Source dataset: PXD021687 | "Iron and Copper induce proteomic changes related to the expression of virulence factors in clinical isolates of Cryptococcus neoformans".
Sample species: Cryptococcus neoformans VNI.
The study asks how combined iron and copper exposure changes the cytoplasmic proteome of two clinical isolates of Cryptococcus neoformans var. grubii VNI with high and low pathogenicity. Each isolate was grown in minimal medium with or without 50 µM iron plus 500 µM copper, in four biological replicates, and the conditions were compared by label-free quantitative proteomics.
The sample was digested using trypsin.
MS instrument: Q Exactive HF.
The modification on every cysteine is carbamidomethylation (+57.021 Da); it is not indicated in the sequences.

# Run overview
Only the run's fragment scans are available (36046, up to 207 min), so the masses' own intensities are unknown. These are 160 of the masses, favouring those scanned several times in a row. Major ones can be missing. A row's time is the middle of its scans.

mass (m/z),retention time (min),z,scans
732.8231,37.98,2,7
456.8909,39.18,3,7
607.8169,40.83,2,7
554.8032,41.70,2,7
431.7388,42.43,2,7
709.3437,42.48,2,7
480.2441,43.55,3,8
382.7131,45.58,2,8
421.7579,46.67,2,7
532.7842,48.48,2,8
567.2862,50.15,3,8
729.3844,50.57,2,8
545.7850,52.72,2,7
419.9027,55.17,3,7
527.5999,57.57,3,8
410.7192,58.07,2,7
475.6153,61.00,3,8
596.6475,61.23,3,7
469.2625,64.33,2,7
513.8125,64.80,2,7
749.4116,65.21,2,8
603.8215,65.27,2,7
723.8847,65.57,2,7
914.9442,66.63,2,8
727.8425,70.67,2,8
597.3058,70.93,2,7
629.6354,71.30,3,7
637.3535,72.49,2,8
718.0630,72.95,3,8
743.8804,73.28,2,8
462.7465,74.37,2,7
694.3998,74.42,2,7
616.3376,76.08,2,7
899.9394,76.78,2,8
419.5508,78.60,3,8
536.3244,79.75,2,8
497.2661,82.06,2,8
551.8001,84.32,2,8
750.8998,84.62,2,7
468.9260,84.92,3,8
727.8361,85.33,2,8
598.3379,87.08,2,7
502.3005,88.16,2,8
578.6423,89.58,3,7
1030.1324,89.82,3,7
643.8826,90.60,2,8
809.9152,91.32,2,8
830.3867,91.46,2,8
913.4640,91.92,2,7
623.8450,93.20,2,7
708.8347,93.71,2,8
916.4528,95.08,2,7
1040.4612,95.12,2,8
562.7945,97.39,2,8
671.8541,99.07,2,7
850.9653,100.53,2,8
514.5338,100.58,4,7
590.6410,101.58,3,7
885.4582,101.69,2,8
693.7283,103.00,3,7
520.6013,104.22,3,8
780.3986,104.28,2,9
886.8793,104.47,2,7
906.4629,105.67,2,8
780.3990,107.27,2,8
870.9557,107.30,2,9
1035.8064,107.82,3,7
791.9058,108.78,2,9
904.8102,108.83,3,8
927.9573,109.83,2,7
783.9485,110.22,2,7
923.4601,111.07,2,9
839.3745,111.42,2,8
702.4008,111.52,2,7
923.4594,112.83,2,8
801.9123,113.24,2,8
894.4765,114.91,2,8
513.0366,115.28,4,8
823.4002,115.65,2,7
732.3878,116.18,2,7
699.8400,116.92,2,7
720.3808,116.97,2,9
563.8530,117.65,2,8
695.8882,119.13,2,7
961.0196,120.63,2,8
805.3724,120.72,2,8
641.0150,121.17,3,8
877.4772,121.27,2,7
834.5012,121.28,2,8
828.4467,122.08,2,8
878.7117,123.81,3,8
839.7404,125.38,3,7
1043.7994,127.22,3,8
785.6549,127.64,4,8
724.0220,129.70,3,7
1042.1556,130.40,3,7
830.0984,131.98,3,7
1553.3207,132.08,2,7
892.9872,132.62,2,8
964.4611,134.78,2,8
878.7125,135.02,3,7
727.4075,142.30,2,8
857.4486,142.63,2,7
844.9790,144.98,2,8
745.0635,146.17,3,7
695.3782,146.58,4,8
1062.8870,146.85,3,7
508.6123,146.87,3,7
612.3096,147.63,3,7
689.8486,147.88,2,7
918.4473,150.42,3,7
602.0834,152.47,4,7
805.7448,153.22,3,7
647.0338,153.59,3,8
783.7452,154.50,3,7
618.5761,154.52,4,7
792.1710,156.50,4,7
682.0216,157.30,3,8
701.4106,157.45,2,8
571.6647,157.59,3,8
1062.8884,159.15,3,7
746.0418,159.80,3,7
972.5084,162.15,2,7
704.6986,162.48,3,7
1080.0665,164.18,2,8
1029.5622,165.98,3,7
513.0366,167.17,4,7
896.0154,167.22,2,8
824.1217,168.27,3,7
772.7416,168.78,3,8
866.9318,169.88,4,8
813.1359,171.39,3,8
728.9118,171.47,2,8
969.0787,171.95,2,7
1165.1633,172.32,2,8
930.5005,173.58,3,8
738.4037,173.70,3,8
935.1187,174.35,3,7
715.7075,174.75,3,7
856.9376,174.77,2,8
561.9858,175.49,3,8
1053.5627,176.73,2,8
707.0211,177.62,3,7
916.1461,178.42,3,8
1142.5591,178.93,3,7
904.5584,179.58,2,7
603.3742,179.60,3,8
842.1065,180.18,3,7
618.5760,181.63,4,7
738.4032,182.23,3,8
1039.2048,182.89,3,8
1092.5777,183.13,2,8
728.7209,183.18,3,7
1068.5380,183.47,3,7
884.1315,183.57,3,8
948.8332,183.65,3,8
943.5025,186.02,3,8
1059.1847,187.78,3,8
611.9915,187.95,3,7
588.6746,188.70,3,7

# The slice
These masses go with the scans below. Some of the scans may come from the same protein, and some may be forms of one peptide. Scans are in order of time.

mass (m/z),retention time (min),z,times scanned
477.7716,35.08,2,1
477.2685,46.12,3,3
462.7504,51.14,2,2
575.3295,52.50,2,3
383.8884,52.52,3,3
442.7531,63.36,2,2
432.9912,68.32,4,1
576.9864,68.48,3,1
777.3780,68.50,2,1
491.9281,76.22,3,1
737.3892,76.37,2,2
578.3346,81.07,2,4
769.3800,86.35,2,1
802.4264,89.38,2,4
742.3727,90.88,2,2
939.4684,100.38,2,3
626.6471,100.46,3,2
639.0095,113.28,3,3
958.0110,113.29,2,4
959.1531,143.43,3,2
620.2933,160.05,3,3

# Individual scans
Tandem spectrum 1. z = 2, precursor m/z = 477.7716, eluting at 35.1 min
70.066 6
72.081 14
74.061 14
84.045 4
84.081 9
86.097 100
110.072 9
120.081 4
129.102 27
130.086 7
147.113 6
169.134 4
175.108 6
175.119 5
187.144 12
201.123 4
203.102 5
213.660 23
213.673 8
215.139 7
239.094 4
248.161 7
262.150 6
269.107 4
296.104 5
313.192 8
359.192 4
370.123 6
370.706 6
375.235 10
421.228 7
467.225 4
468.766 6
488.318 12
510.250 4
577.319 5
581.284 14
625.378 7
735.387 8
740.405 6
Explained peaks: y1+ = 175.12; y2+ = 262.15; y3+ = 375.24; y4+ = 488.32; y5+ = 625.38; y5++ = 313.19; y6+ = 740.41; y6++ = 370.71; y7++ = 421.23; b2+ = 215.14; b4+ = 467.23; a2+ = 187.14; precursor-H2O++ = 468.77; int LS = 201.12; immonium T = 74.06; immonium L/I = 86.10; immonium H = 110.07
Candidate sequences:
#1 LTDHLLSR (0.99)

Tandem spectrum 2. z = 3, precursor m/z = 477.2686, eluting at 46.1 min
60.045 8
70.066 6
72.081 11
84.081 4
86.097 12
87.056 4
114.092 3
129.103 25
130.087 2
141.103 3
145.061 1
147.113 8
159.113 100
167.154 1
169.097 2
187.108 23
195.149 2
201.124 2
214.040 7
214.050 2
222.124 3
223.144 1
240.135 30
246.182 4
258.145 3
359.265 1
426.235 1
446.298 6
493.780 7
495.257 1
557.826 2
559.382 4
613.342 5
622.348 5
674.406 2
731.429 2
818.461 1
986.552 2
Explained peaks: y1+ = 147.11; y2+ = 246.18; y3+ = 359.27; y4+ = 446.30; y5+ = 559.38; y6+ = 674.41; y7+ = 731.43; y8+ = 818.46; y10+ = 986.55; y10++ = 493.78; y11++ = 557.83; y12++ = 622.35; b2+ = 187.11; y1-H2O+ = 129.10; y1-NH3+ = 130.09; y12-H2O++ = 613.34; b2-H2O+ = 169.10; b4-H2O+ = 426.24; a1+ = 60.05; a2+ = 159.11; int SG = 145.06; int LS = 201.12; int EK-H2O = 240.14; int EK = 258.15; immonium P = 70.07; immonium V = 72.08; immonium K-NH3 = 84.08; immonium L/I = 86.10
Candidate sequences:
#1 SVEKPASGDLSIVK (0.99)

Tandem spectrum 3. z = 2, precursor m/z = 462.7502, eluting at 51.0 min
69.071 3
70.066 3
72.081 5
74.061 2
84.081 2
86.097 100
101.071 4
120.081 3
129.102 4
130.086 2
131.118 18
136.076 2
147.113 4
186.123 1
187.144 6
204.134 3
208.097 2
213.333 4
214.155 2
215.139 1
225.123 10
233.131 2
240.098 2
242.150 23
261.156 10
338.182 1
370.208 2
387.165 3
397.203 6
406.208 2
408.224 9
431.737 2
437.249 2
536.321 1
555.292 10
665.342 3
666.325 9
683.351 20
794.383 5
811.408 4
Explained peaks: y1+ = 147.11; y2+ = 204.13; y3+ = 261.16; y4+ = 408.22; y5+ = 555.29; y6+ = 683.35; y7+ = 811.41; y7++ = 406.21; b2+ = 242.15; b3+ = 370.21; y1-H2O+ = 129.10; y1-NH3+ = 130.09; y2-H2O+ = 186.12; y6-NH3+ = 666.33; y7-NH3+ = 794.38; b2-NH3+ = 225.12; a2+ = 214.16; immonium K-NH3 = 84.08; immonium L/I = 86.10; immonium Q = 101.07; immonium F = 120.08
Candidate sequences:
#1 IQQFFGGK (0.99)

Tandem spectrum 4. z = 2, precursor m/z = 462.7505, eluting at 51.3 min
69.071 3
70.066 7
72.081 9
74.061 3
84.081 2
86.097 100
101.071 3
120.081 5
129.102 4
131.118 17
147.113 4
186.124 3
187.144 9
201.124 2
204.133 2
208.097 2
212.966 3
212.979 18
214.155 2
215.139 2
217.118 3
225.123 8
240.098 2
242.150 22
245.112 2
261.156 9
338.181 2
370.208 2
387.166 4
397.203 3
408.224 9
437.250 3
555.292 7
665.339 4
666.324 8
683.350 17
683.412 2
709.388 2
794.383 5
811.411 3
The same precursor as scan 3 and at about the same time. Shared peaks include scan 3's b3+, y1+, y2+, y3+, y4+, y5+, y6+ and y7+.
Explained peaks: y1+ = 147.11; y2+ = 204.13; y3+ = 261.16; y4+ = 408.22; y5+ = 555.29; y6+ = 683.35; y7+ = 811.41; b2+ = 242.15; b3+ = 370.21; y1-H2O+ = 129.10; y2-H2O+ = 186.12; y6-NH3+ = 666.32; y7-NH3+ = 794.38; b2-NH3+ = 225.12; a2+ = 214.16; immonium K-NH3 = 84.08; immonium L/I = 86.10; immonium Q = 101.07; immonium F = 120.08
Candidate sequences:
#1 IQQFFGGK (0.99)

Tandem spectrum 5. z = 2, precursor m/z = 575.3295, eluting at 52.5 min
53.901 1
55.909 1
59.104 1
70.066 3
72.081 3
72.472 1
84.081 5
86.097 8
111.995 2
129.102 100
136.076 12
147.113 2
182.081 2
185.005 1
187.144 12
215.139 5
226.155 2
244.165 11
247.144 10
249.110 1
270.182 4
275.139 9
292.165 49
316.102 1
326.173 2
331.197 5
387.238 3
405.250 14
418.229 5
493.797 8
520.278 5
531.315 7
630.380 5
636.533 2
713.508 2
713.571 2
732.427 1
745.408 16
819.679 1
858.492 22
Explained peaks: y1+ = 147.11; y2+ = 244.17; y3+ = 331.20; y4+ = 418.23; y5+ = 531.32; y6+ = 630.38; y7+ = 745.41; y8+ = 858.49; y9++ = 493.80; b2+ = 292.17; b3+ = 405.25; b4+ = 520.28; b6+ = 732.43; y1-H2O+ = 129.10; y2-H2O+ = 226.16; b2-NH3+ = 275.14; b3-H2O+ = 387.24; immonium P = 70.07; immonium V = 72.08; immonium K-NH3 = 84.08; immonium L/I = 86.10; immonium Y = 136.08
Candidate sequences:
#1 YKIDVLSSPK (0.99)

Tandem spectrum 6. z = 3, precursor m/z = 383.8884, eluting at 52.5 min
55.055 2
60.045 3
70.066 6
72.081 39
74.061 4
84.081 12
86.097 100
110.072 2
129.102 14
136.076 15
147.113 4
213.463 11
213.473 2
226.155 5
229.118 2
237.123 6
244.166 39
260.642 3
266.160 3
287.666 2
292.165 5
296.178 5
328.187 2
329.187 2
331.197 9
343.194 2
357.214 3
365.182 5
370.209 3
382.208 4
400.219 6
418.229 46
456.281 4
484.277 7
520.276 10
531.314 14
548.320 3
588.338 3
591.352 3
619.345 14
Same neutral mass as scan 5, in a different charge state and at about the same time. Recurring here: that scan's b2+, b4+, y1+, y2+, y3+, y4+ and y5+.
Explained peaks: y1+ = 147.11; y1++ = 74.06; y2+ = 244.17; y3+ = 331.20; y4+ = 418.23; y5+ = 531.31; y5++ = 266.16; b2+ = 292.17; b4+ = 520.28; b4++ = 260.64; b5+ = 619.35; y1-H2O+ = 129.10; y2-H2O+ = 226.16; y4-H2O+ = 400.22; a5+ = 591.35; int ID = 229.12; int IDV = 328.19; int KID = 357.21; int KIDV = 456.28; immonium S = 60.05; immonium P = 70.07; immonium V = 72.08; immonium K-NH3 = 84.08; immonium L/I = 86.10; immonium Y = 136.08
Candidate sequences:
#1 YKIDVLSSPK (0.99)

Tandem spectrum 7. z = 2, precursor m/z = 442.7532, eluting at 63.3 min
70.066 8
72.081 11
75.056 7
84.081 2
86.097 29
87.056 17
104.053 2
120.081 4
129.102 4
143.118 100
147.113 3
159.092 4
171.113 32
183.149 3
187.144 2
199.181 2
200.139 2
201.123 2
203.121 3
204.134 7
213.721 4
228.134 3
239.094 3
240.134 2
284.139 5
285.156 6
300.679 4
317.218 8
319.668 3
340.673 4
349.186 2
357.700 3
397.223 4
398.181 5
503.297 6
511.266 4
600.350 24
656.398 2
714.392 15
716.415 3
Explained peaks: y1+ = 147.11; y2+ = 204.13; y3+ = 317.22; y4+ = 503.30; y5+ = 600.35; y5++ = 300.68; y6+ = 714.39; y6++ = 357.70; b2+ = 171.11; b3+ = 285.16; y1-H2O+ = 129.10; y6-NH3++ = 349.19; a2+ = 143.12; int IN-CO = 200.14; int IN = 228.13; int PW = 284.14; int PWI = 397.22; int NPW = 398.18; int INPW = 511.27; immonium P = 70.07; immonium K-NH3 = 84.08; immonium L/I = 86.10; immonium N = 87.06; immonium W = 159.09
Candidate sequences:
#1 GINPWIGK (0.99)

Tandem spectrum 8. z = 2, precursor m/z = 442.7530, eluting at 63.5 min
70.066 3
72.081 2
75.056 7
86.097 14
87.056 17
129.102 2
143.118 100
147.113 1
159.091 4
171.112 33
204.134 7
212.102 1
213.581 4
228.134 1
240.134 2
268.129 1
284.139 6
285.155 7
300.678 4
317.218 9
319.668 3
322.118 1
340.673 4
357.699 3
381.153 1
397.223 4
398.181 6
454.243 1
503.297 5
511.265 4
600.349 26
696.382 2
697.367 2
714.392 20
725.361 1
Same precursor as scan 7 and at about the same time. Recurring here: scan 7's y1+, y2+, y3+, y4+, y5+, y5++, y6+ and y6++.
Explained peaks: y1+ = 147.11; y2+ = 204.13; y3+ = 317.22; y4+ = 503.30; y5+ = 600.35; y5++ = 300.68; y6+ = 714.39; y6++ = 357.70; b2+ = 171.11; b3+ = 285.16; y1-H2O+ = 129.10; y6-NH3+ = 697.37; b3-NH3+ = 268.13; a2+ = 143.12; int NP = 212.10; int IN = 228.13; int PW = 284.14; int PWI = 397.22; int NPW = 398.18; int PWIG = 454.24; int INPW = 511.27; immonium P = 70.07; immonium L/I = 86.10; immonium N = 87.06; immonium W = 159.09
Candidate sequences:
#1 GINPWIGK (0.99)

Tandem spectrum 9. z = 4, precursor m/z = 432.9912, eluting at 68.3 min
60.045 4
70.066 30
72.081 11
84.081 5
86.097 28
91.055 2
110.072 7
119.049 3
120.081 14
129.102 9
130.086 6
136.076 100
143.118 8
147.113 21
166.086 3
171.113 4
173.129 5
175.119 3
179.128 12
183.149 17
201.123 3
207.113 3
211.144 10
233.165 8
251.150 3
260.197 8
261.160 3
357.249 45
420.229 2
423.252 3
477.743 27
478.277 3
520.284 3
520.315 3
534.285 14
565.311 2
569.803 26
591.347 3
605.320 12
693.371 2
Explained peaks: y1+ = 147.11; y2+ = 260.20; y3+ = 357.25; y3++ = 179.13; y4+ = 520.32; y5+ = 591.35; b7++ = 420.23; b8++ = 477.74; b9++ = 534.29; b10++ = 569.80; b11++ = 605.32; y1-H2O+ = 129.10; y1-NH3+ = 130.09; b2-NH3++ = 120.08; int AV-CO = 143.12; int AV = 171.11; int PI-CO = 183.15; int PI = 211.14; immonium P = 70.07; immonium V = 72.08; immonium K-NH3 = 84.08; immonium L/I = 86.10; immonium H = 110.07; immonium Y = 136.08
Candidate sequences:
#1 VREFAVHDIAAYPIK (0.99)

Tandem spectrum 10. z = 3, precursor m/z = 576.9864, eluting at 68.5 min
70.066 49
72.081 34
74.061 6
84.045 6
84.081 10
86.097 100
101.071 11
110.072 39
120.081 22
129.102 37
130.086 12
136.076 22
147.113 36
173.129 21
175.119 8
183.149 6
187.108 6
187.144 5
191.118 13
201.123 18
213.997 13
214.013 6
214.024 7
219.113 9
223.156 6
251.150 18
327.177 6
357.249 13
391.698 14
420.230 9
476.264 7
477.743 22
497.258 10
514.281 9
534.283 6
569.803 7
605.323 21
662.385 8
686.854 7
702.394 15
The same neutral mass as scan 9, at another charge and at about the same time. Shared peaks include scan 9's b7++, b8++, b9++, b10++, b11++, y1+ and y3+.
Explained peaks: y1+ = 147.11; y1++ = 74.06; y3+ = 357.25; y6+ = 662.39; y9++ = 514.28; b6+ = 702.39; b7++ = 420.23; b8++ = 477.74; b9++ = 534.28; b10++ = 569.80; b11++ = 605.32; b12++ = 686.85; y1-H2O+ = 129.10; y1-NH3+ = 130.09; b2-NH3++ = 120.08; int FA-CO = 191.12; int FA = 219.11; immonium P = 70.07; immonium V = 72.08; immonium E-H2O = 84.05; immonium K-NH3 = 84.08; immonium L/I = 86.10; immonium H = 110.07; immonium Y = 136.08
Candidate sequences:
#1 VREFAVHDIAAYPIK (0.99)

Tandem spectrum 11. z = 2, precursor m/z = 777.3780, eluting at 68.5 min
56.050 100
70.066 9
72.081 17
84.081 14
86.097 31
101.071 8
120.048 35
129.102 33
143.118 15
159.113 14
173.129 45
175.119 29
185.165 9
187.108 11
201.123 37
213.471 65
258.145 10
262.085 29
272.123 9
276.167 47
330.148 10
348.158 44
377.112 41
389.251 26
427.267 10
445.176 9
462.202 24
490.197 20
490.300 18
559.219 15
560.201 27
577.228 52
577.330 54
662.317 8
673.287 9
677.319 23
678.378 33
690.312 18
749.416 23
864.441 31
Explained peaks: y1+ = 175.12; y2+ = 276.17; y3+ = 389.25; y4+ = 490.30; y5+ = 577.33; y6+ = 678.38; y7+ = 749.42; y8+ = 864.44; y12++ = 677.32; b2+ = 201.12; b3+ = 348.16; b4+ = 462.20; b5+ = 577.23; b6+ = 690.31; b3-H2O+ = 330.15; b4-NH3+ = 445.18; b5-H2O+ = 559.22; b5-NH3+ = 560.20; b6-NH3+ = 673.29; a2+ = 173.13; a6+ = 662.32; int M[Oxidation]N = 262.09; int M[Oxidation]ND = 377.11; int LM[Oxidation]ND = 490.20; immonium L/I = 86.10
Candidate sequences:
#1 SLM[Oxidation]NDIDATSTLTR (0.99)

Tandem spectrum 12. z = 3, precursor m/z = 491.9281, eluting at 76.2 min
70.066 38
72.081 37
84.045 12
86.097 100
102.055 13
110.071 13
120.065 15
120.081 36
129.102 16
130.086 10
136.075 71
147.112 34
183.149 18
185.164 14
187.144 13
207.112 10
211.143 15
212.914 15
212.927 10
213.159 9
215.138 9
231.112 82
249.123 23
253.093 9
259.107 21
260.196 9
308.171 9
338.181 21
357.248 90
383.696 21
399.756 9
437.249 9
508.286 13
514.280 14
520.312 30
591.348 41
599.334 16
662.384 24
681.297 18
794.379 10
Relative to scan 9, the neutral mass is about 255.17 Da lighter. Shared peaks include scan 9's y1+, y2+, y3+, y4+ and y5+.
Explained peaks: y1+ = 147.11; y2+ = 260.20; y3+ = 357.25; y4+ = 520.31; y5+ = 591.35; y6+ = 662.38; y9++ = 514.28; y11++ = 599.33; y1-H2O+ = 129.10; y1-NH3+ = 130.09; b2-H2O+ = 259.11; b6-H2O+ = 681.30; b7-H2O+ = 794.38; a1+ = 102.06; a2+ = 249.12; int PI-CO = 183.15; int PI = 211.14; int HD = 253.09; int AVH = 308.17; immonium P = 70.07; immonium V = 72.08; immonium E-H2O = 84.05; immonium L/I = 86.10; immonium H = 110.07; immonium F = 120.08; immonium Y = 136.08
Candidate sequences:
#1 EFAVHDIAAYPIK (0.99)

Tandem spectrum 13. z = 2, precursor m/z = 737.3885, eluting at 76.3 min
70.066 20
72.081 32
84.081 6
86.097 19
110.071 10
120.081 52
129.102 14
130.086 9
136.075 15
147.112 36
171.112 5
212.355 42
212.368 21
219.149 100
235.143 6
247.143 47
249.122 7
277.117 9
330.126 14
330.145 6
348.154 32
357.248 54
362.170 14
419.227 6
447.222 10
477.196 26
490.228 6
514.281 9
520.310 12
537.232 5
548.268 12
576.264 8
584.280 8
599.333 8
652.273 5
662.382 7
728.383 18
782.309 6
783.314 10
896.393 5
Same neutral mass as scan 12, in a different charge state and at about the same time. The peaks in common include scan 12's y1+, y3+, y4+, y6+, y9++ and y11++.
Explained peaks: y1+ = 147.11; y3+ = 357.25; y4+ = 520.31; y6+ = 662.38; y9++ = 514.28; y11++ = 599.33; b2+ = 277.12; b3+ = 348.15; b4+ = 447.22; b5+ = 584.28; y1-H2O+ = 129.10; y1-NH3+ = 130.09; b3-H2O+ = 330.15; a2+ = 249.12; a4+ = 419.23; precursor-H2O++ = 728.38; int AV = 171.11; immonium P = 70.07; immonium V = 72.08; immonium K-NH3 = 84.08; immonium L/I = 86.10; immonium H = 110.07; immonium F = 120.08; immonium Y = 136.08
Candidate sequences:
#1 EFAVHDIAAYPIK (0.99)
Apparently also in the isolation window: FVDDVLMNGEGM[Oxidation]K [z=2] - b2+ = 247.14; b3+ = 362.17; b4+ = 477.20; y5+ = 537.23; b5+ = 576.26; y7+ = 782.31

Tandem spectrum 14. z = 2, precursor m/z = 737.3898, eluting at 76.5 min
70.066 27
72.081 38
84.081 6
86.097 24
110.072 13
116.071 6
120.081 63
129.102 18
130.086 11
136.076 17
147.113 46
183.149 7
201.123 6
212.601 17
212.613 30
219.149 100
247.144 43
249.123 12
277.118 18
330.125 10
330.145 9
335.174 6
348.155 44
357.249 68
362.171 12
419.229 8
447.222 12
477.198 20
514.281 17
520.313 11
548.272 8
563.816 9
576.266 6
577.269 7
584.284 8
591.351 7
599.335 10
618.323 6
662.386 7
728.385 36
Same neutral mass as scan 12, at another charge and at about the same time. Recurring here: that scan's y1+, y3+, y4+, y5+, y6+, y9++ and y11++.
Explained peaks: y1+ = 147.11; y3+ = 357.25; y4+ = 520.31; y5+ = 591.35; y6+ = 662.39; y9++ = 514.28; y10++ = 563.82; y11++ = 599.34; b2+ = 277.12; b3+ = 348.16; b4+ = 447.22; b5+ = 584.28; y1-H2O+ = 129.10; y1-NH3+ = 130.09; b3-H2O+ = 330.15; a2+ = 249.12; a4+ = 419.23; precursor-H2O++ = 728.39; immonium P = 70.07; immonium V = 72.08; immonium K-NH3 = 84.08; immonium L/I = 86.10; immonium H = 110.07; immonium F = 120.08; immonium Y = 136.08
Candidate sequences:
#1 EFAVHDIAAYPIK (0.99)
Apparently also in the isolation window: FVDDVLM[Oxidation]NGEGMK [z=2] - b2+ = 247.14; y3+ = 335.17; b3+ = 362.17; b4+ = 477.20; b5+ = 576.27

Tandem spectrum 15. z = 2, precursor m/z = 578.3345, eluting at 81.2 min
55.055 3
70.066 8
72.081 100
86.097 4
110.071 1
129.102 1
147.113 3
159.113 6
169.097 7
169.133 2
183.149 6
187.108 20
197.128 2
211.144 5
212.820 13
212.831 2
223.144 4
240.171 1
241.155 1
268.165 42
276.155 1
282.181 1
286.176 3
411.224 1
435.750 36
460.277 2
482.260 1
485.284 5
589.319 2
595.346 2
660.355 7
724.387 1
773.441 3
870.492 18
Explained peaks: y1+ = 147.11; y2+ = 276.16; y4+ = 460.28; y5+ = 589.32; y6+ = 660.36; y7+ = 773.44; y8+ = 870.49; y8++ = 435.75; y9++ = 485.28; b2+ = 187.11; b3+ = 286.18; y1-H2O+ = 129.10; b2-H2O+ = 169.10; b3-H2O+ = 268.17; a2+ = 159.11; int VP-CO = 169.13; int PL-CO = 183.15; int VP = 197.13; int PL = 211.14; int PLA = 282.18; int PLAE = 411.22; int PLAEA = 482.26; int PLAEAL = 595.35; immonium P = 70.07; immonium V = 72.08; immonium L/I = 86.10
Candidate sequences:
#1 VSVPLAEALEK (0.99)

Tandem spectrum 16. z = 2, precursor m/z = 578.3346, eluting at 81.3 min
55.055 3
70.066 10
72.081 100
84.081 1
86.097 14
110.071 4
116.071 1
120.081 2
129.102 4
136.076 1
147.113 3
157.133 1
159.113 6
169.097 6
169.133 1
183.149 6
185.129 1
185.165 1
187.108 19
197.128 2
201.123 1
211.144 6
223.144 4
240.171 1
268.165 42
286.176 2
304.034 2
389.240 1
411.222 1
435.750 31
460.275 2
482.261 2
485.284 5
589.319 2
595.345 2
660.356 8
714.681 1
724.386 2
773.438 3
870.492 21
Same precursor as scan 15 and at about the same time. Shared peaks include scan 15's y1+, y4+, y5+, y6+, y7+, y8+, y8++ and y9++.
Explained peaks: y1+ = 147.11; y3+ = 389.24; y4+ = 460.28; y5+ = 589.32; y6+ = 660.36; y7+ = 773.44; y8+ = 870.49; y8++ = 435.75; y9++ = 485.28; b2+ = 187.11; b3+ = 286.18; y1-H2O+ = 129.10; b2-H2O+ = 169.10; b3-H2O+ = 268.17; a2+ = 159.11; int LA-CO = 157.13; int VP-CO = 169.13; int PL-CO = 183.15; int LA = 185.13; int VP = 197.13; int PL = 211.14; int PLAE = 411.22; int PLAEA = 482.26; int PLAEAL = 595.35; immonium P = 70.07; immonium V = 72.08; immonium K-NH3 = 84.08; immonium L/I = 86.10
Candidate sequences:
#1 VSVPLAEALEK (0.99)

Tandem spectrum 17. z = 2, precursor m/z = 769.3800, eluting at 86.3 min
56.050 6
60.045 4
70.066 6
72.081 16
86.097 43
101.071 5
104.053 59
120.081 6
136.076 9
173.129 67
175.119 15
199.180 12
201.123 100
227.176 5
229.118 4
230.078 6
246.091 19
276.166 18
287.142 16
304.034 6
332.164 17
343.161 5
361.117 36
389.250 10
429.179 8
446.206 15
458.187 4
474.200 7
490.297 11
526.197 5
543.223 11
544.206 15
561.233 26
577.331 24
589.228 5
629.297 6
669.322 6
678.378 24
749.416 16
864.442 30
Against scan 11, the neutral mass is about 16.00 Da lighter. The peaks in common include scan 11's y1+, y2+, y3+, y4+, y5+, y6+, y7+ and y8+. Shifted by that mass, divided by the ion's charge: scan 11's b3+ to 332.16, b4+ to 446.21, b5+ to 561.23, y12++ to 669.32.
Explained peaks: y1+ = 175.12; y2+ = 276.17; y3+ = 389.25; y4+ = 490.30; y5+ = 577.33; y6+ = 678.38; y7+ = 749.42; y8+ = 864.44; y12++ = 669.32; b2+ = 201.12; b3+ = 332.16; b4+ = 446.21; b5+ = 561.23; b4-NH3+ = 429.18; b5-H2O+ = 543.22; b5-NH3+ = 544.21; a1+ = 60.05; a2+ = 173.13; int DI = 229.12; int ND = 230.08; int MN = 246.09; int NDI = 343.16; int MND = 361.12; int NDID = 458.19; int LMND = 474.20; immonium L/I = 86.10; immonium M = 104.05
Candidate sequences:
#1 SLMNDIDATSTLTR (0.99)

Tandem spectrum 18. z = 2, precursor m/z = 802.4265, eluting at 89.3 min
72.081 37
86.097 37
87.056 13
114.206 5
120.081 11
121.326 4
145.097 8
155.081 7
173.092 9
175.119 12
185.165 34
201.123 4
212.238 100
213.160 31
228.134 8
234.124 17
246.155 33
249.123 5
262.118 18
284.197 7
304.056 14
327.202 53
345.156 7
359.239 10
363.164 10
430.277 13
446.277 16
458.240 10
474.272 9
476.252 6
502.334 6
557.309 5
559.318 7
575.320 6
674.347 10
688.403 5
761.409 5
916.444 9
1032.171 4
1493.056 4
Explained peaks: y1+ = 175.12; y2+ = 246.16; y3+ = 359.24; y4+ = 430.28; y5+ = 559.32; y6+ = 674.35; y8+ = 916.44; b2+ = 213.16; b3+ = 327.20; b4+ = 474.27; b5+ = 575.32; b6+ = 688.40; b5-H2O+ = 557.31; a2+ = 185.17; a4+ = 446.28; int LN = 228.13; int NF-CO = 234.12; int FT = 249.12; int NF = 262.12; int NFT-H2O = 345.16; int NFT = 363.16; int LNFT = 476.25; immonium V = 72.08; immonium L/I = 86.10; immonium N = 87.06; immonium F = 120.08
Candidate sequences:
#1 VLNFTLNQDEAIAR (0.99)

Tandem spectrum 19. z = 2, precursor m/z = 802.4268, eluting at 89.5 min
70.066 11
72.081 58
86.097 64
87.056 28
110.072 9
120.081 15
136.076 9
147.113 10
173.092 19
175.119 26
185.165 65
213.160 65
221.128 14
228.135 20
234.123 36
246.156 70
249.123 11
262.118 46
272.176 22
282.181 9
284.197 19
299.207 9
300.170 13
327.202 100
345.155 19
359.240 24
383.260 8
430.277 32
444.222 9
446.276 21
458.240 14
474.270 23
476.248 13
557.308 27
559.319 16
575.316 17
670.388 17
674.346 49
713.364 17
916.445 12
The same precursor as scan 18 and at about the same time. Shared peaks include that scan's b5+, y1+, y2+, y3+, y4+, y5+, y6+ and y8+.
Explained peaks: y1+ = 175.12; y2+ = 246.16; y3+ = 359.24; y4+ = 430.28; y5+ = 559.32; y6+ = 674.35; y8+ = 916.45; b2+ = 213.16; b3+ = 327.20; b4+ = 474.27; b5+ = 575.32; b5-H2O+ = 557.31; b6-H2O+ = 670.39; a2+ = 185.17; a3+ = 299.21; a4+ = 446.28; int FT-CO = 221.13; int LN = 228.14; int NF-CO = 234.12; int FT = 249.12; int NF = 262.12; int LNFT = 476.25; immonium V = 72.08; immonium L/I = 86.10; immonium N = 87.06; immonium F = 120.08
Candidate sequences:
#1 VLNFTLNQDEAIAR (0.99)

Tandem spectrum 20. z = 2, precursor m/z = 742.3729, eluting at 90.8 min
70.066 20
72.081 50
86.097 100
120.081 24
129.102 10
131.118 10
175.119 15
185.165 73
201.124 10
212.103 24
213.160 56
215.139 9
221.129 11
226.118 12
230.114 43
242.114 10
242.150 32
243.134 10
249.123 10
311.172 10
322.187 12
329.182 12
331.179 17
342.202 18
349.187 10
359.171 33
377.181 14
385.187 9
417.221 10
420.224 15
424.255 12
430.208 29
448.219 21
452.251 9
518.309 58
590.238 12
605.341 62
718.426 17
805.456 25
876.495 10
Explained peaks: y1+ = 175.12; y2+ = 322.19; y4+ = 518.31; y5+ = 605.34; y6+ = 718.43; y7+ = 805.46; y8+ = 876.50; b3+ = 230.11; b4+ = 377.18; b5+ = 448.22; b3-H2O+ = 212.10; b4-H2O+ = 359.17; b5-H2O+ = 430.21; b6-H2O+ = 590.24; a4+ = 349.19; a5+ = 420.22; int SL = 201.12; int TF-CO = 221.13; int TF = 249.12; immonium P = 70.07; immonium V = 72.08; immonium L/I = 86.10; immonium F = 120.08
Candidate sequences:
#1 GATFACASLSPVFR (0.99)

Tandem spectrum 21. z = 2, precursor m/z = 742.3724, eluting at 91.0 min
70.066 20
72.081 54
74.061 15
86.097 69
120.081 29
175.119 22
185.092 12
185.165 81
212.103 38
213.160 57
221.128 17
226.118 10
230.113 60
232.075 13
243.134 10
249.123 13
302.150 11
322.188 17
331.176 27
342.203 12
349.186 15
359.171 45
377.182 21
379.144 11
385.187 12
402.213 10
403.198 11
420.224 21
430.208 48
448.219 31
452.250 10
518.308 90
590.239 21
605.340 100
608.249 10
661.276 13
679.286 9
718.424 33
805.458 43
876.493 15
The same precursor as scan 20 and at about the same time. Shared peaks include scan 20's b5+, y1+, y2+, y4+, y5+, y6+, y7+ and y8+.
Explained peaks: y1+ = 175.12; y2+ = 322.19; y4+ = 518.31; y5+ = 605.34; y6+ = 718.42; y7+ = 805.46; y8+ = 876.49; b3+ = 230.11; b4+ = 377.18; b5+ = 448.22; b6+ = 608.25; b7+ = 679.29; b3-H2O+ = 212.10; b4-H2O+ = 359.17; b5-H2O+ = 430.21; b6-H2O+ = 590.24; b7-H2O+ = 661.28; a4+ = 349.19; a5+ = 420.22; int SP = 185.09; int TF-CO = 221.13; int AC = 232.08; int TF = 249.12; int FAC = 379.14; immonium P = 70.07; immonium V = 72.08; immonium T = 74.06; immonium L/I = 86.10; immonium F = 120.08
Candidate sequences:
#1 GATFACASLSPVFR (0.99)

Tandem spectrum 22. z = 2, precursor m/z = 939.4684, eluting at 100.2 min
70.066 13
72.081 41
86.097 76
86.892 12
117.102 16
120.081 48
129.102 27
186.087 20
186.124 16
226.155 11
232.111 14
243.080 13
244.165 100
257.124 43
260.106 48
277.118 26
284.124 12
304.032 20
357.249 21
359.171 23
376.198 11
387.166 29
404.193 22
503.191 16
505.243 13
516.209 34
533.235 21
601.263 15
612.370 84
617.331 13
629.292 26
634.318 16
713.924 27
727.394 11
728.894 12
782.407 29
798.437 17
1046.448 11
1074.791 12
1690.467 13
Explained peaks: y2+ = 244.17; y3+ = 357.25; y6+ = 612.37; y7+ = 727.39; y8+ = 798.44; b2+ = 186.09; b3+ = 257.12; b4+ = 404.19; b5+ = 533.24; y1-H2O+ = 129.10; y2-H2O+ = 226.16; b4-NH3+ = 387.17; b5-NH3+ = 516.21; b6-NH3+ = 629.29; a4+ = 376.20; a5+ = 505.24; int FE = 277.12; int ADP = 284.12; immonium P = 70.07; immonium L/I = 86.10; immonium F = 120.08
Candidate sequences:
#1 QGAFELEAAYADPASLPK (0.99)

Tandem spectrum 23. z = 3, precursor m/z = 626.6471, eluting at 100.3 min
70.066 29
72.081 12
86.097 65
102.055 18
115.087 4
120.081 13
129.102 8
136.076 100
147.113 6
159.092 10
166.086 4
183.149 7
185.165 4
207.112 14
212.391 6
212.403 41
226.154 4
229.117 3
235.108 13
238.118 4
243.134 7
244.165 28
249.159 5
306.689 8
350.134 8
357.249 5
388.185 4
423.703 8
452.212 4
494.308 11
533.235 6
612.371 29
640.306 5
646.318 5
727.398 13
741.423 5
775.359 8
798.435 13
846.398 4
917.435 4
Same neutral mass as scan 22, at another charge and at about the same time. The peaks in common include scan 22's b5+, y2+, y3+, y6+, y7+ and y8+.
Explained peaks: y1+ = 147.11; y2+ = 244.17; y3+ = 357.25; y6+ = 612.37; y6++ = 306.69; y7+ = 727.40; y8+ = 798.44; b5+ = 533.24; b6+ = 646.32; b7+ = 775.36; b8+ = 846.40; b9+ = 917.44; y1-H2O+ = 129.10; y2-H2O+ = 226.15; y5-H2O++ = 249.16; int AY-CO = 207.11; int AY = 235.11; int EL = 243.13; int YAD = 350.13; immonium P = 70.07; immonium L/I = 86.10; immonium E = 102.06; immonium F = 120.08; immonium Y = 136.08
Candidate sequences:
#1 QGAFELEAAYADPASLPK (0.99)

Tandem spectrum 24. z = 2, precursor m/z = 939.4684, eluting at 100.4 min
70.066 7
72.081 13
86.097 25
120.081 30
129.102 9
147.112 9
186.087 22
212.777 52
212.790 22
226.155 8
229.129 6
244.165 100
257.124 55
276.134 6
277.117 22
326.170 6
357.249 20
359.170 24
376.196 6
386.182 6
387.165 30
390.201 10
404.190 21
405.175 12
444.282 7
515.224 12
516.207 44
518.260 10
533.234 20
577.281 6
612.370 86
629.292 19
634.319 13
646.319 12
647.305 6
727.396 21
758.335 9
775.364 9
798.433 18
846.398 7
Same precursor as scan 22 and at about the same time. The peaks in common include scan 22's b3+, b4+, b5+, y2+, y3+, y6+, y7+ and y8+.
Explained peaks: y1+ = 147.11; y2+ = 244.17; y3+ = 357.25; y4+ = 444.28; y6+ = 612.37; y7+ = 727.40; y8+ = 798.43; b2+ = 186.09; b3+ = 257.12; b4+ = 404.19; b5+ = 533.23; b6+ = 646.32; b7+ = 775.36; b8+ = 846.40; y1-H2O+ = 129.10; y2-H2O+ = 226.16; b4-H2O+ = 386.18; b4-NH3+ = 387.17; b5-H2O+ = 515.22; b5-NH3+ = 516.21; b6-NH3+ = 629.29; b7-NH3+ = 758.34; a3+ = 229.13; a4+ = 376.20; int GAF = 276.13; int FE = 277.12; int FEL = 390.20; int GAFE = 405.18; immonium P = 70.07; immonium L/I = 86.10; immonium F = 120.08
Candidate sequences:
#1 QGAFELEAAYADPASLPK (0.99)

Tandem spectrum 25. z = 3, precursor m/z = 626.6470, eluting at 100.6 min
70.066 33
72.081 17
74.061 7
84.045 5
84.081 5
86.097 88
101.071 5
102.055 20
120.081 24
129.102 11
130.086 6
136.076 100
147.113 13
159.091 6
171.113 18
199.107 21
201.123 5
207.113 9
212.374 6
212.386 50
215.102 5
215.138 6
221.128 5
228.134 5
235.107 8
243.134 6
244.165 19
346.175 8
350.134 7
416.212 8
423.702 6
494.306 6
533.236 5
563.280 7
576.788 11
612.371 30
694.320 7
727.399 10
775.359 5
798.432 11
The same precursor as scan 23 and at about the same time. Shared peaks include that scan's b5+, b7+, y1+, y2+, y6+, y7+ and y8+.
Explained peaks: y1+ = 147.11; y1++ = 74.06; y2+ = 244.17; y6+ = 612.37; y7+ = 727.40; y8+ = 798.43; b5+ = 533.24; b7+ = 775.36; y1-H2O+ = 129.10; y1-NH3+ = 130.09; a1+ = 101.07; int SL = 201.12; int AY-CO = 207.11; int EL-CO = 215.14; int AY = 235.11; int EL = 243.13; int YAD = 350.13; immonium P = 70.07; immonium E-H2O = 84.05; immonium K-NH3 = 84.08; immonium L/I = 86.10; immonium E = 102.06; immonium F = 120.08; immonium Y = 136.08
Candidate sequences:
#1 QGAFELEAAYADPASLPK (0.90)
Apparently also in the isolation window: TPFTIMFGPDK [z=2] - b2+ = 199.11; b3+ = 346.18; y4+ = 416.21; y5+ = 563.28; y6+ = 694.32

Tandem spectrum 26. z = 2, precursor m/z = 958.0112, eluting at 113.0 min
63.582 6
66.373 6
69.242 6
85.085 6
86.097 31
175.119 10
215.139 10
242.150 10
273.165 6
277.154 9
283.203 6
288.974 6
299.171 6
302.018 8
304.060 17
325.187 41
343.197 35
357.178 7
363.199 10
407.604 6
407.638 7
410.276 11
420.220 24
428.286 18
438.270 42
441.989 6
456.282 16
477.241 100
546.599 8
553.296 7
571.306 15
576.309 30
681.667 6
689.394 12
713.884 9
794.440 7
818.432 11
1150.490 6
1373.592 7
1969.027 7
Explained peaks: y1+ = 175.12; y3+ = 363.20; y4+ = 420.22; y5+ = 477.24; y6+ = 576.31; y7+ = 689.39; y8+ = 818.43; b3+ = 242.15; b4+ = 343.20; b5+ = 456.28; b6+ = 571.31; b4-H2O+ = 325.19; b5-H2O+ = 438.27; b6-H2O+ = 553.30; b8-H2O+ = 794.44; a5+ = 428.29; int LT = 215.14; int IDQ = 357.18; immonium L/I = 86.10
Candidate sequences:
#1 AGLTIDQIDAVELVGGSTR (0.99)

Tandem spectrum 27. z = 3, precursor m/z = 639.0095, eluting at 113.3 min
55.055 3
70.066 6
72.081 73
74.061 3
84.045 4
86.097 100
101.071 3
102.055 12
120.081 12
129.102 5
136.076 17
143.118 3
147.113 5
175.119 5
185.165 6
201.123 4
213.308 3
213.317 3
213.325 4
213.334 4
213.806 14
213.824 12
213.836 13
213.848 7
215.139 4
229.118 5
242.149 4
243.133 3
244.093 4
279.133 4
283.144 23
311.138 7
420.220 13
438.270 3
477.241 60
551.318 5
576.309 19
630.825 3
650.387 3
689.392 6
The same neutral mass as scan 26, at another charge and at about the same time. Shared peaks include that scan's b3+, y1+, y4+, y5+, y6+ and y7+.
Explained peaks: y1+ = 175.12; y4+ = 420.22; y5+ = 477.24; y6+ = 576.31; y7+ = 689.39; b3+ = 242.15; b5-H2O+ = 438.27; a2+ = 101.07; int ID-CO = 201.12; int LT = 215.14; int ID = 229.12; int EL = 243.13; int DQ = 244.09; immonium V = 72.08; immonium T = 74.06; immonium E-H2O = 84.05; immonium L/I = 86.10; immonium E = 102.06
Candidate sequences:
#1 AGLTIDQIDAVELVGGSTR (0.90)

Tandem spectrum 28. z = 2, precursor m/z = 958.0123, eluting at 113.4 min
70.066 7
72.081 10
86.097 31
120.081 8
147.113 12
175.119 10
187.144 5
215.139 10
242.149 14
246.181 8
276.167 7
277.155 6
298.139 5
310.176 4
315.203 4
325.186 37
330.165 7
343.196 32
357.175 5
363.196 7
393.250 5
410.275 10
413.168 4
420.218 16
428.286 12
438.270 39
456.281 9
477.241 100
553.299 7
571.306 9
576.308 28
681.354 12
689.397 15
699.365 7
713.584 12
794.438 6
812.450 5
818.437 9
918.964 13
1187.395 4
Same precursor as scan 26 and at about the same time. Shared peaks include scan 26's b6+, y1+, y3+, y4+, y5+, y6+, y7+ and y8+.
Explained peaks: y1+ = 175.12; y2+ = 276.17; y3+ = 363.20; y4+ = 420.22; y5+ = 477.24; y6+ = 576.31; y7+ = 689.40; y8+ = 818.44; b3+ = 242.15; b4+ = 343.20; b5+ = 456.28; b6+ = 571.31; b7+ = 699.37; b8+ = 812.45; b4-H2O+ = 325.19; b5-H2O+ = 438.27; b6-H2O+ = 553.30; b7-H2O+ = 681.35; b8-H2O+ = 794.44; a4+ = 315.20; a5+ = 428.29; int LT-CO = 187.14; int LT = 215.14; int TID = 330.17; int IDQ = 357.18; immonium V = 72.08; immonium L/I = 86.10
Candidate sequences:
#1 AGLTIDQIDAVELVGGSTR (0.99)

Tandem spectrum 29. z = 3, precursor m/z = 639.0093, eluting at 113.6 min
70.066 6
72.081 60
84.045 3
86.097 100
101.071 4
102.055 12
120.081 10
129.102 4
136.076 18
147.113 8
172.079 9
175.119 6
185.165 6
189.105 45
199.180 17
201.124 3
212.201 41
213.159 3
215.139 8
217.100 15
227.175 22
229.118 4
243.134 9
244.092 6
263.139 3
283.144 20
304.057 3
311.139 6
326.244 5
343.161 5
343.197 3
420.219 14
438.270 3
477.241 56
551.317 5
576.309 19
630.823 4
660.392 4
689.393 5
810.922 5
Same precursor as scan 27 and at about the same time. The peaks in common include that scan's y1+, y4+, y5+, y6+ and y7+.
Explained peaks: y1+ = 175.12; y4+ = 420.22; y5+ = 477.24; y6+ = 576.31; y7+ = 689.39; b4+ = 343.20; b5-H2O+ = 438.27; a2+ = 101.07; int LV-CO = 185.17; int ID-CO = 201.12; int LV = 213.16; int LT = 215.14; int ID = 229.12; int EL = 243.13; int DQ = 244.09; immonium V = 72.08; immonium E-H2O = 84.05; immonium L/I = 86.10; immonium E = 102.06
Candidate sequences:
#1 AGLTIDQIDAVELVGGSTR (0.90)

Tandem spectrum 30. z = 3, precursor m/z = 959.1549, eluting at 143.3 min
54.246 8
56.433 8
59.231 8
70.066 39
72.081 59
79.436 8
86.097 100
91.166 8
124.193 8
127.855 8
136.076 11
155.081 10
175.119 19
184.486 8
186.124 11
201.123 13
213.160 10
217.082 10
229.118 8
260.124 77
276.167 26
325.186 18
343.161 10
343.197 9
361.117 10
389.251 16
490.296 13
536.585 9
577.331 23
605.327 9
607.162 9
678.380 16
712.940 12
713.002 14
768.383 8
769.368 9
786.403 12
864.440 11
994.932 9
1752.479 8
Compared with scan 17, this peptide measures about 1337.70 Da heavier. Shared peaks include scan 17's y1+, y2+, y3+, y4+, y5+, y6+ and y8+.
Explained peaks: y1+ = 175.12; y2+ = 276.17; y3+ = 389.25; y4+ = 490.30; y5+ = 577.33; y6+ = 678.38; y8+ = 864.44; b2+ = 213.16; b8+ = 786.40; y3-H2O++ = 186.12; b8-H2O+ = 768.38; int LS = 201.12; int ES = 217.08; int VE = 229.12; int ATS = 260.12; int PIN = 325.19; int NVE = 343.16; int MND = 361.12; immonium P = 70.07; immonium V = 72.08; immonium L/I = 86.10
Candidate sequences:
#1 VLSANTEAPINVESLMNDIDATSTLTR (0.90)

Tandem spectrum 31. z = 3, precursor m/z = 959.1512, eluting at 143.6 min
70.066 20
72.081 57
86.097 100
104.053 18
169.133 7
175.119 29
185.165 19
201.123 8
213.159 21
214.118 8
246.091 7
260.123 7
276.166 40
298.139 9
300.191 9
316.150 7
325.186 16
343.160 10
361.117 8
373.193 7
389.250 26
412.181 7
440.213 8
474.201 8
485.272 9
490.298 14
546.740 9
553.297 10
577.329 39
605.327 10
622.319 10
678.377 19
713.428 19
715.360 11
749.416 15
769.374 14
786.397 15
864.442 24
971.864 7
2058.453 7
The same precursor as scan 30 and at about the same time. Shared peaks include scan 30's b8+, y1+, y2+, y3+, y4+, y5+, y6+ and y8+.
Explained peaks: y1+ = 175.12; y2+ = 276.17; y3+ = 389.25; y4+ = 490.30; y5+ = 577.33; y6+ = 678.38; y7+ = 749.42; y8+ = 864.44; y14++ = 769.37; b2+ = 213.16; b3+ = 300.19; b5+ = 485.27; b7+ = 715.36; b8+ = 786.40; a2+ = 185.17; int LS = 201.12; int NV = 214.12; int MN = 246.09; int ATS = 260.12; int EAP = 298.14; int VES = 316.15; int PIN = 325.19; int NVE = 343.16; int MND = 361.12; int LMND = 474.20; int PINVE = 553.30; immonium P = 70.07; immonium V = 72.08; immonium L/I = 86.10; immonium M = 104.05
Candidate sequences:
#1 VLSANTEAPINVESLMNDIDATSTLTR (0.99)

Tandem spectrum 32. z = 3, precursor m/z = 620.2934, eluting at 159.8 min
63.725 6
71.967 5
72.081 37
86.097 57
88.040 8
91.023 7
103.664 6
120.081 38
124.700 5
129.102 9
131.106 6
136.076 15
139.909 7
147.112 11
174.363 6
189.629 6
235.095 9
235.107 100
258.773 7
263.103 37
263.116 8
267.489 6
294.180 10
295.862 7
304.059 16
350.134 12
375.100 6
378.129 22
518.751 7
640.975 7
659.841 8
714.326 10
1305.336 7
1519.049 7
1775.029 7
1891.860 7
Explained peaks: y1+ = 147.11; y2+ = 294.18; y11++ = 659.84; b2+ = 263.10; b3+ = 378.13; y1-H2O+ = 129.10; a1+ = 88.04; a2+ = 235.11; a3+ = 350.13; immonium V = 72.08; immonium L/I = 86.10; immonium F = 120.08; immonium Y = 136.08
Candidate sequences:
#1 DFDYALVQHFAEEFK (0.90)

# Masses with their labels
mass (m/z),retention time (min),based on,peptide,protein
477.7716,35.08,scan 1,LTDHLLSR,Heat shock 70kDa protein 4 (J9W2T4)
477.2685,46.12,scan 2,SVEKPASGDLSIVK,Heat shock 70kDa protein 4 (J9W2T4)
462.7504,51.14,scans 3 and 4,IQQFFGGK,Heat shock 70kDa protein 4 (J9W2T4)
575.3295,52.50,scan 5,YKIDVLSSPK,Heat shock 70kDa protein 4 (J9W2T4)
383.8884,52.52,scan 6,YKIDVLSSPK,Heat shock 70kDa protein 4 (J9W2T4)
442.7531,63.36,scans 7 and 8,GINPWIGK,Heat shock 70kDa protein 4 (J9W2T4)
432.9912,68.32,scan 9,VREFAVHDIAAYPIK,Heat shock 70kDa protein 4 (J9W2T4)
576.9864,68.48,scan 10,VREFAVHDIAAYPIK,Heat shock 70kDa protein 4 (J9W2T4)
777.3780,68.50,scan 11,SLM[Oxidation]NDIDATSTLTR,Heat shock 70kDa protein 4 (J9W2T4)
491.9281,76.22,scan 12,EFAVHDIAAYPIK,Heat shock 70kDa protein 4 (J9W2T4)
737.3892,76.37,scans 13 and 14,EFAVHDIAAYPIK,Heat shock 70kDa protein 4 (J9W2T4)
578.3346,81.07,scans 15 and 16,VSVPLAEALEK,Heat shock 70kDa protein 4 (J9W2T4)
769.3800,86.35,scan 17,SLMNDIDATSTLTR,Heat shock 70kDa protein 4 (J9W2T4)
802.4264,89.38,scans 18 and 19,VLNFTLNQDEAIAR,Heat shock 70kDa protein 4 (J9W2T4)
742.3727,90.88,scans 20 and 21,GATFACASLSPVFR,Heat shock 70kDa protein 4 (J9W2T4)
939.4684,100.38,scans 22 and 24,QGAFELEAAYADPASLPK,Heat shock 70kDa protein 4 (J9W2T4)
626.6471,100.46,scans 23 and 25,QGAFELEAAYADPASLPK,Heat shock 70kDa protein 4 (J9W2T4)
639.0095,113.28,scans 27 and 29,AGLTIDQIDAVELVGGSTR,Heat shock 70kDa protein 4 (J9W2T4)
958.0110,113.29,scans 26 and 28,AGLTIDQIDAVELVGGSTR,Heat shock 70kDa protein 4 (J9W2T4)
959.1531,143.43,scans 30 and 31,VLSANTEAPINVESLMNDIDATSTLTR,Heat shock 70kDa protein 4 (J9W2T4)
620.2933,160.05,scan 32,DFDYALVQHFAEEFK,Heat shock 70kDa protein 4 (J9W2T4)

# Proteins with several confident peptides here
- Scans 1, 2, 3, 4, 5, 6, 7, 8, 9, 10, 11, 12, 13, 14, 15, 16, 17, 18, 19, 20, 21, 22, 23, 24, 25, 26, 27, 28, 29, 30, 31 and 32: 15 peptides of Heat shock 70kDa protein 4 (CNAG_06208, J9W2T4). These scans cover residues 236-250, 253-262, 277-303, 309-346, 354-404, 440-465 and 470-483 of its 773 residues.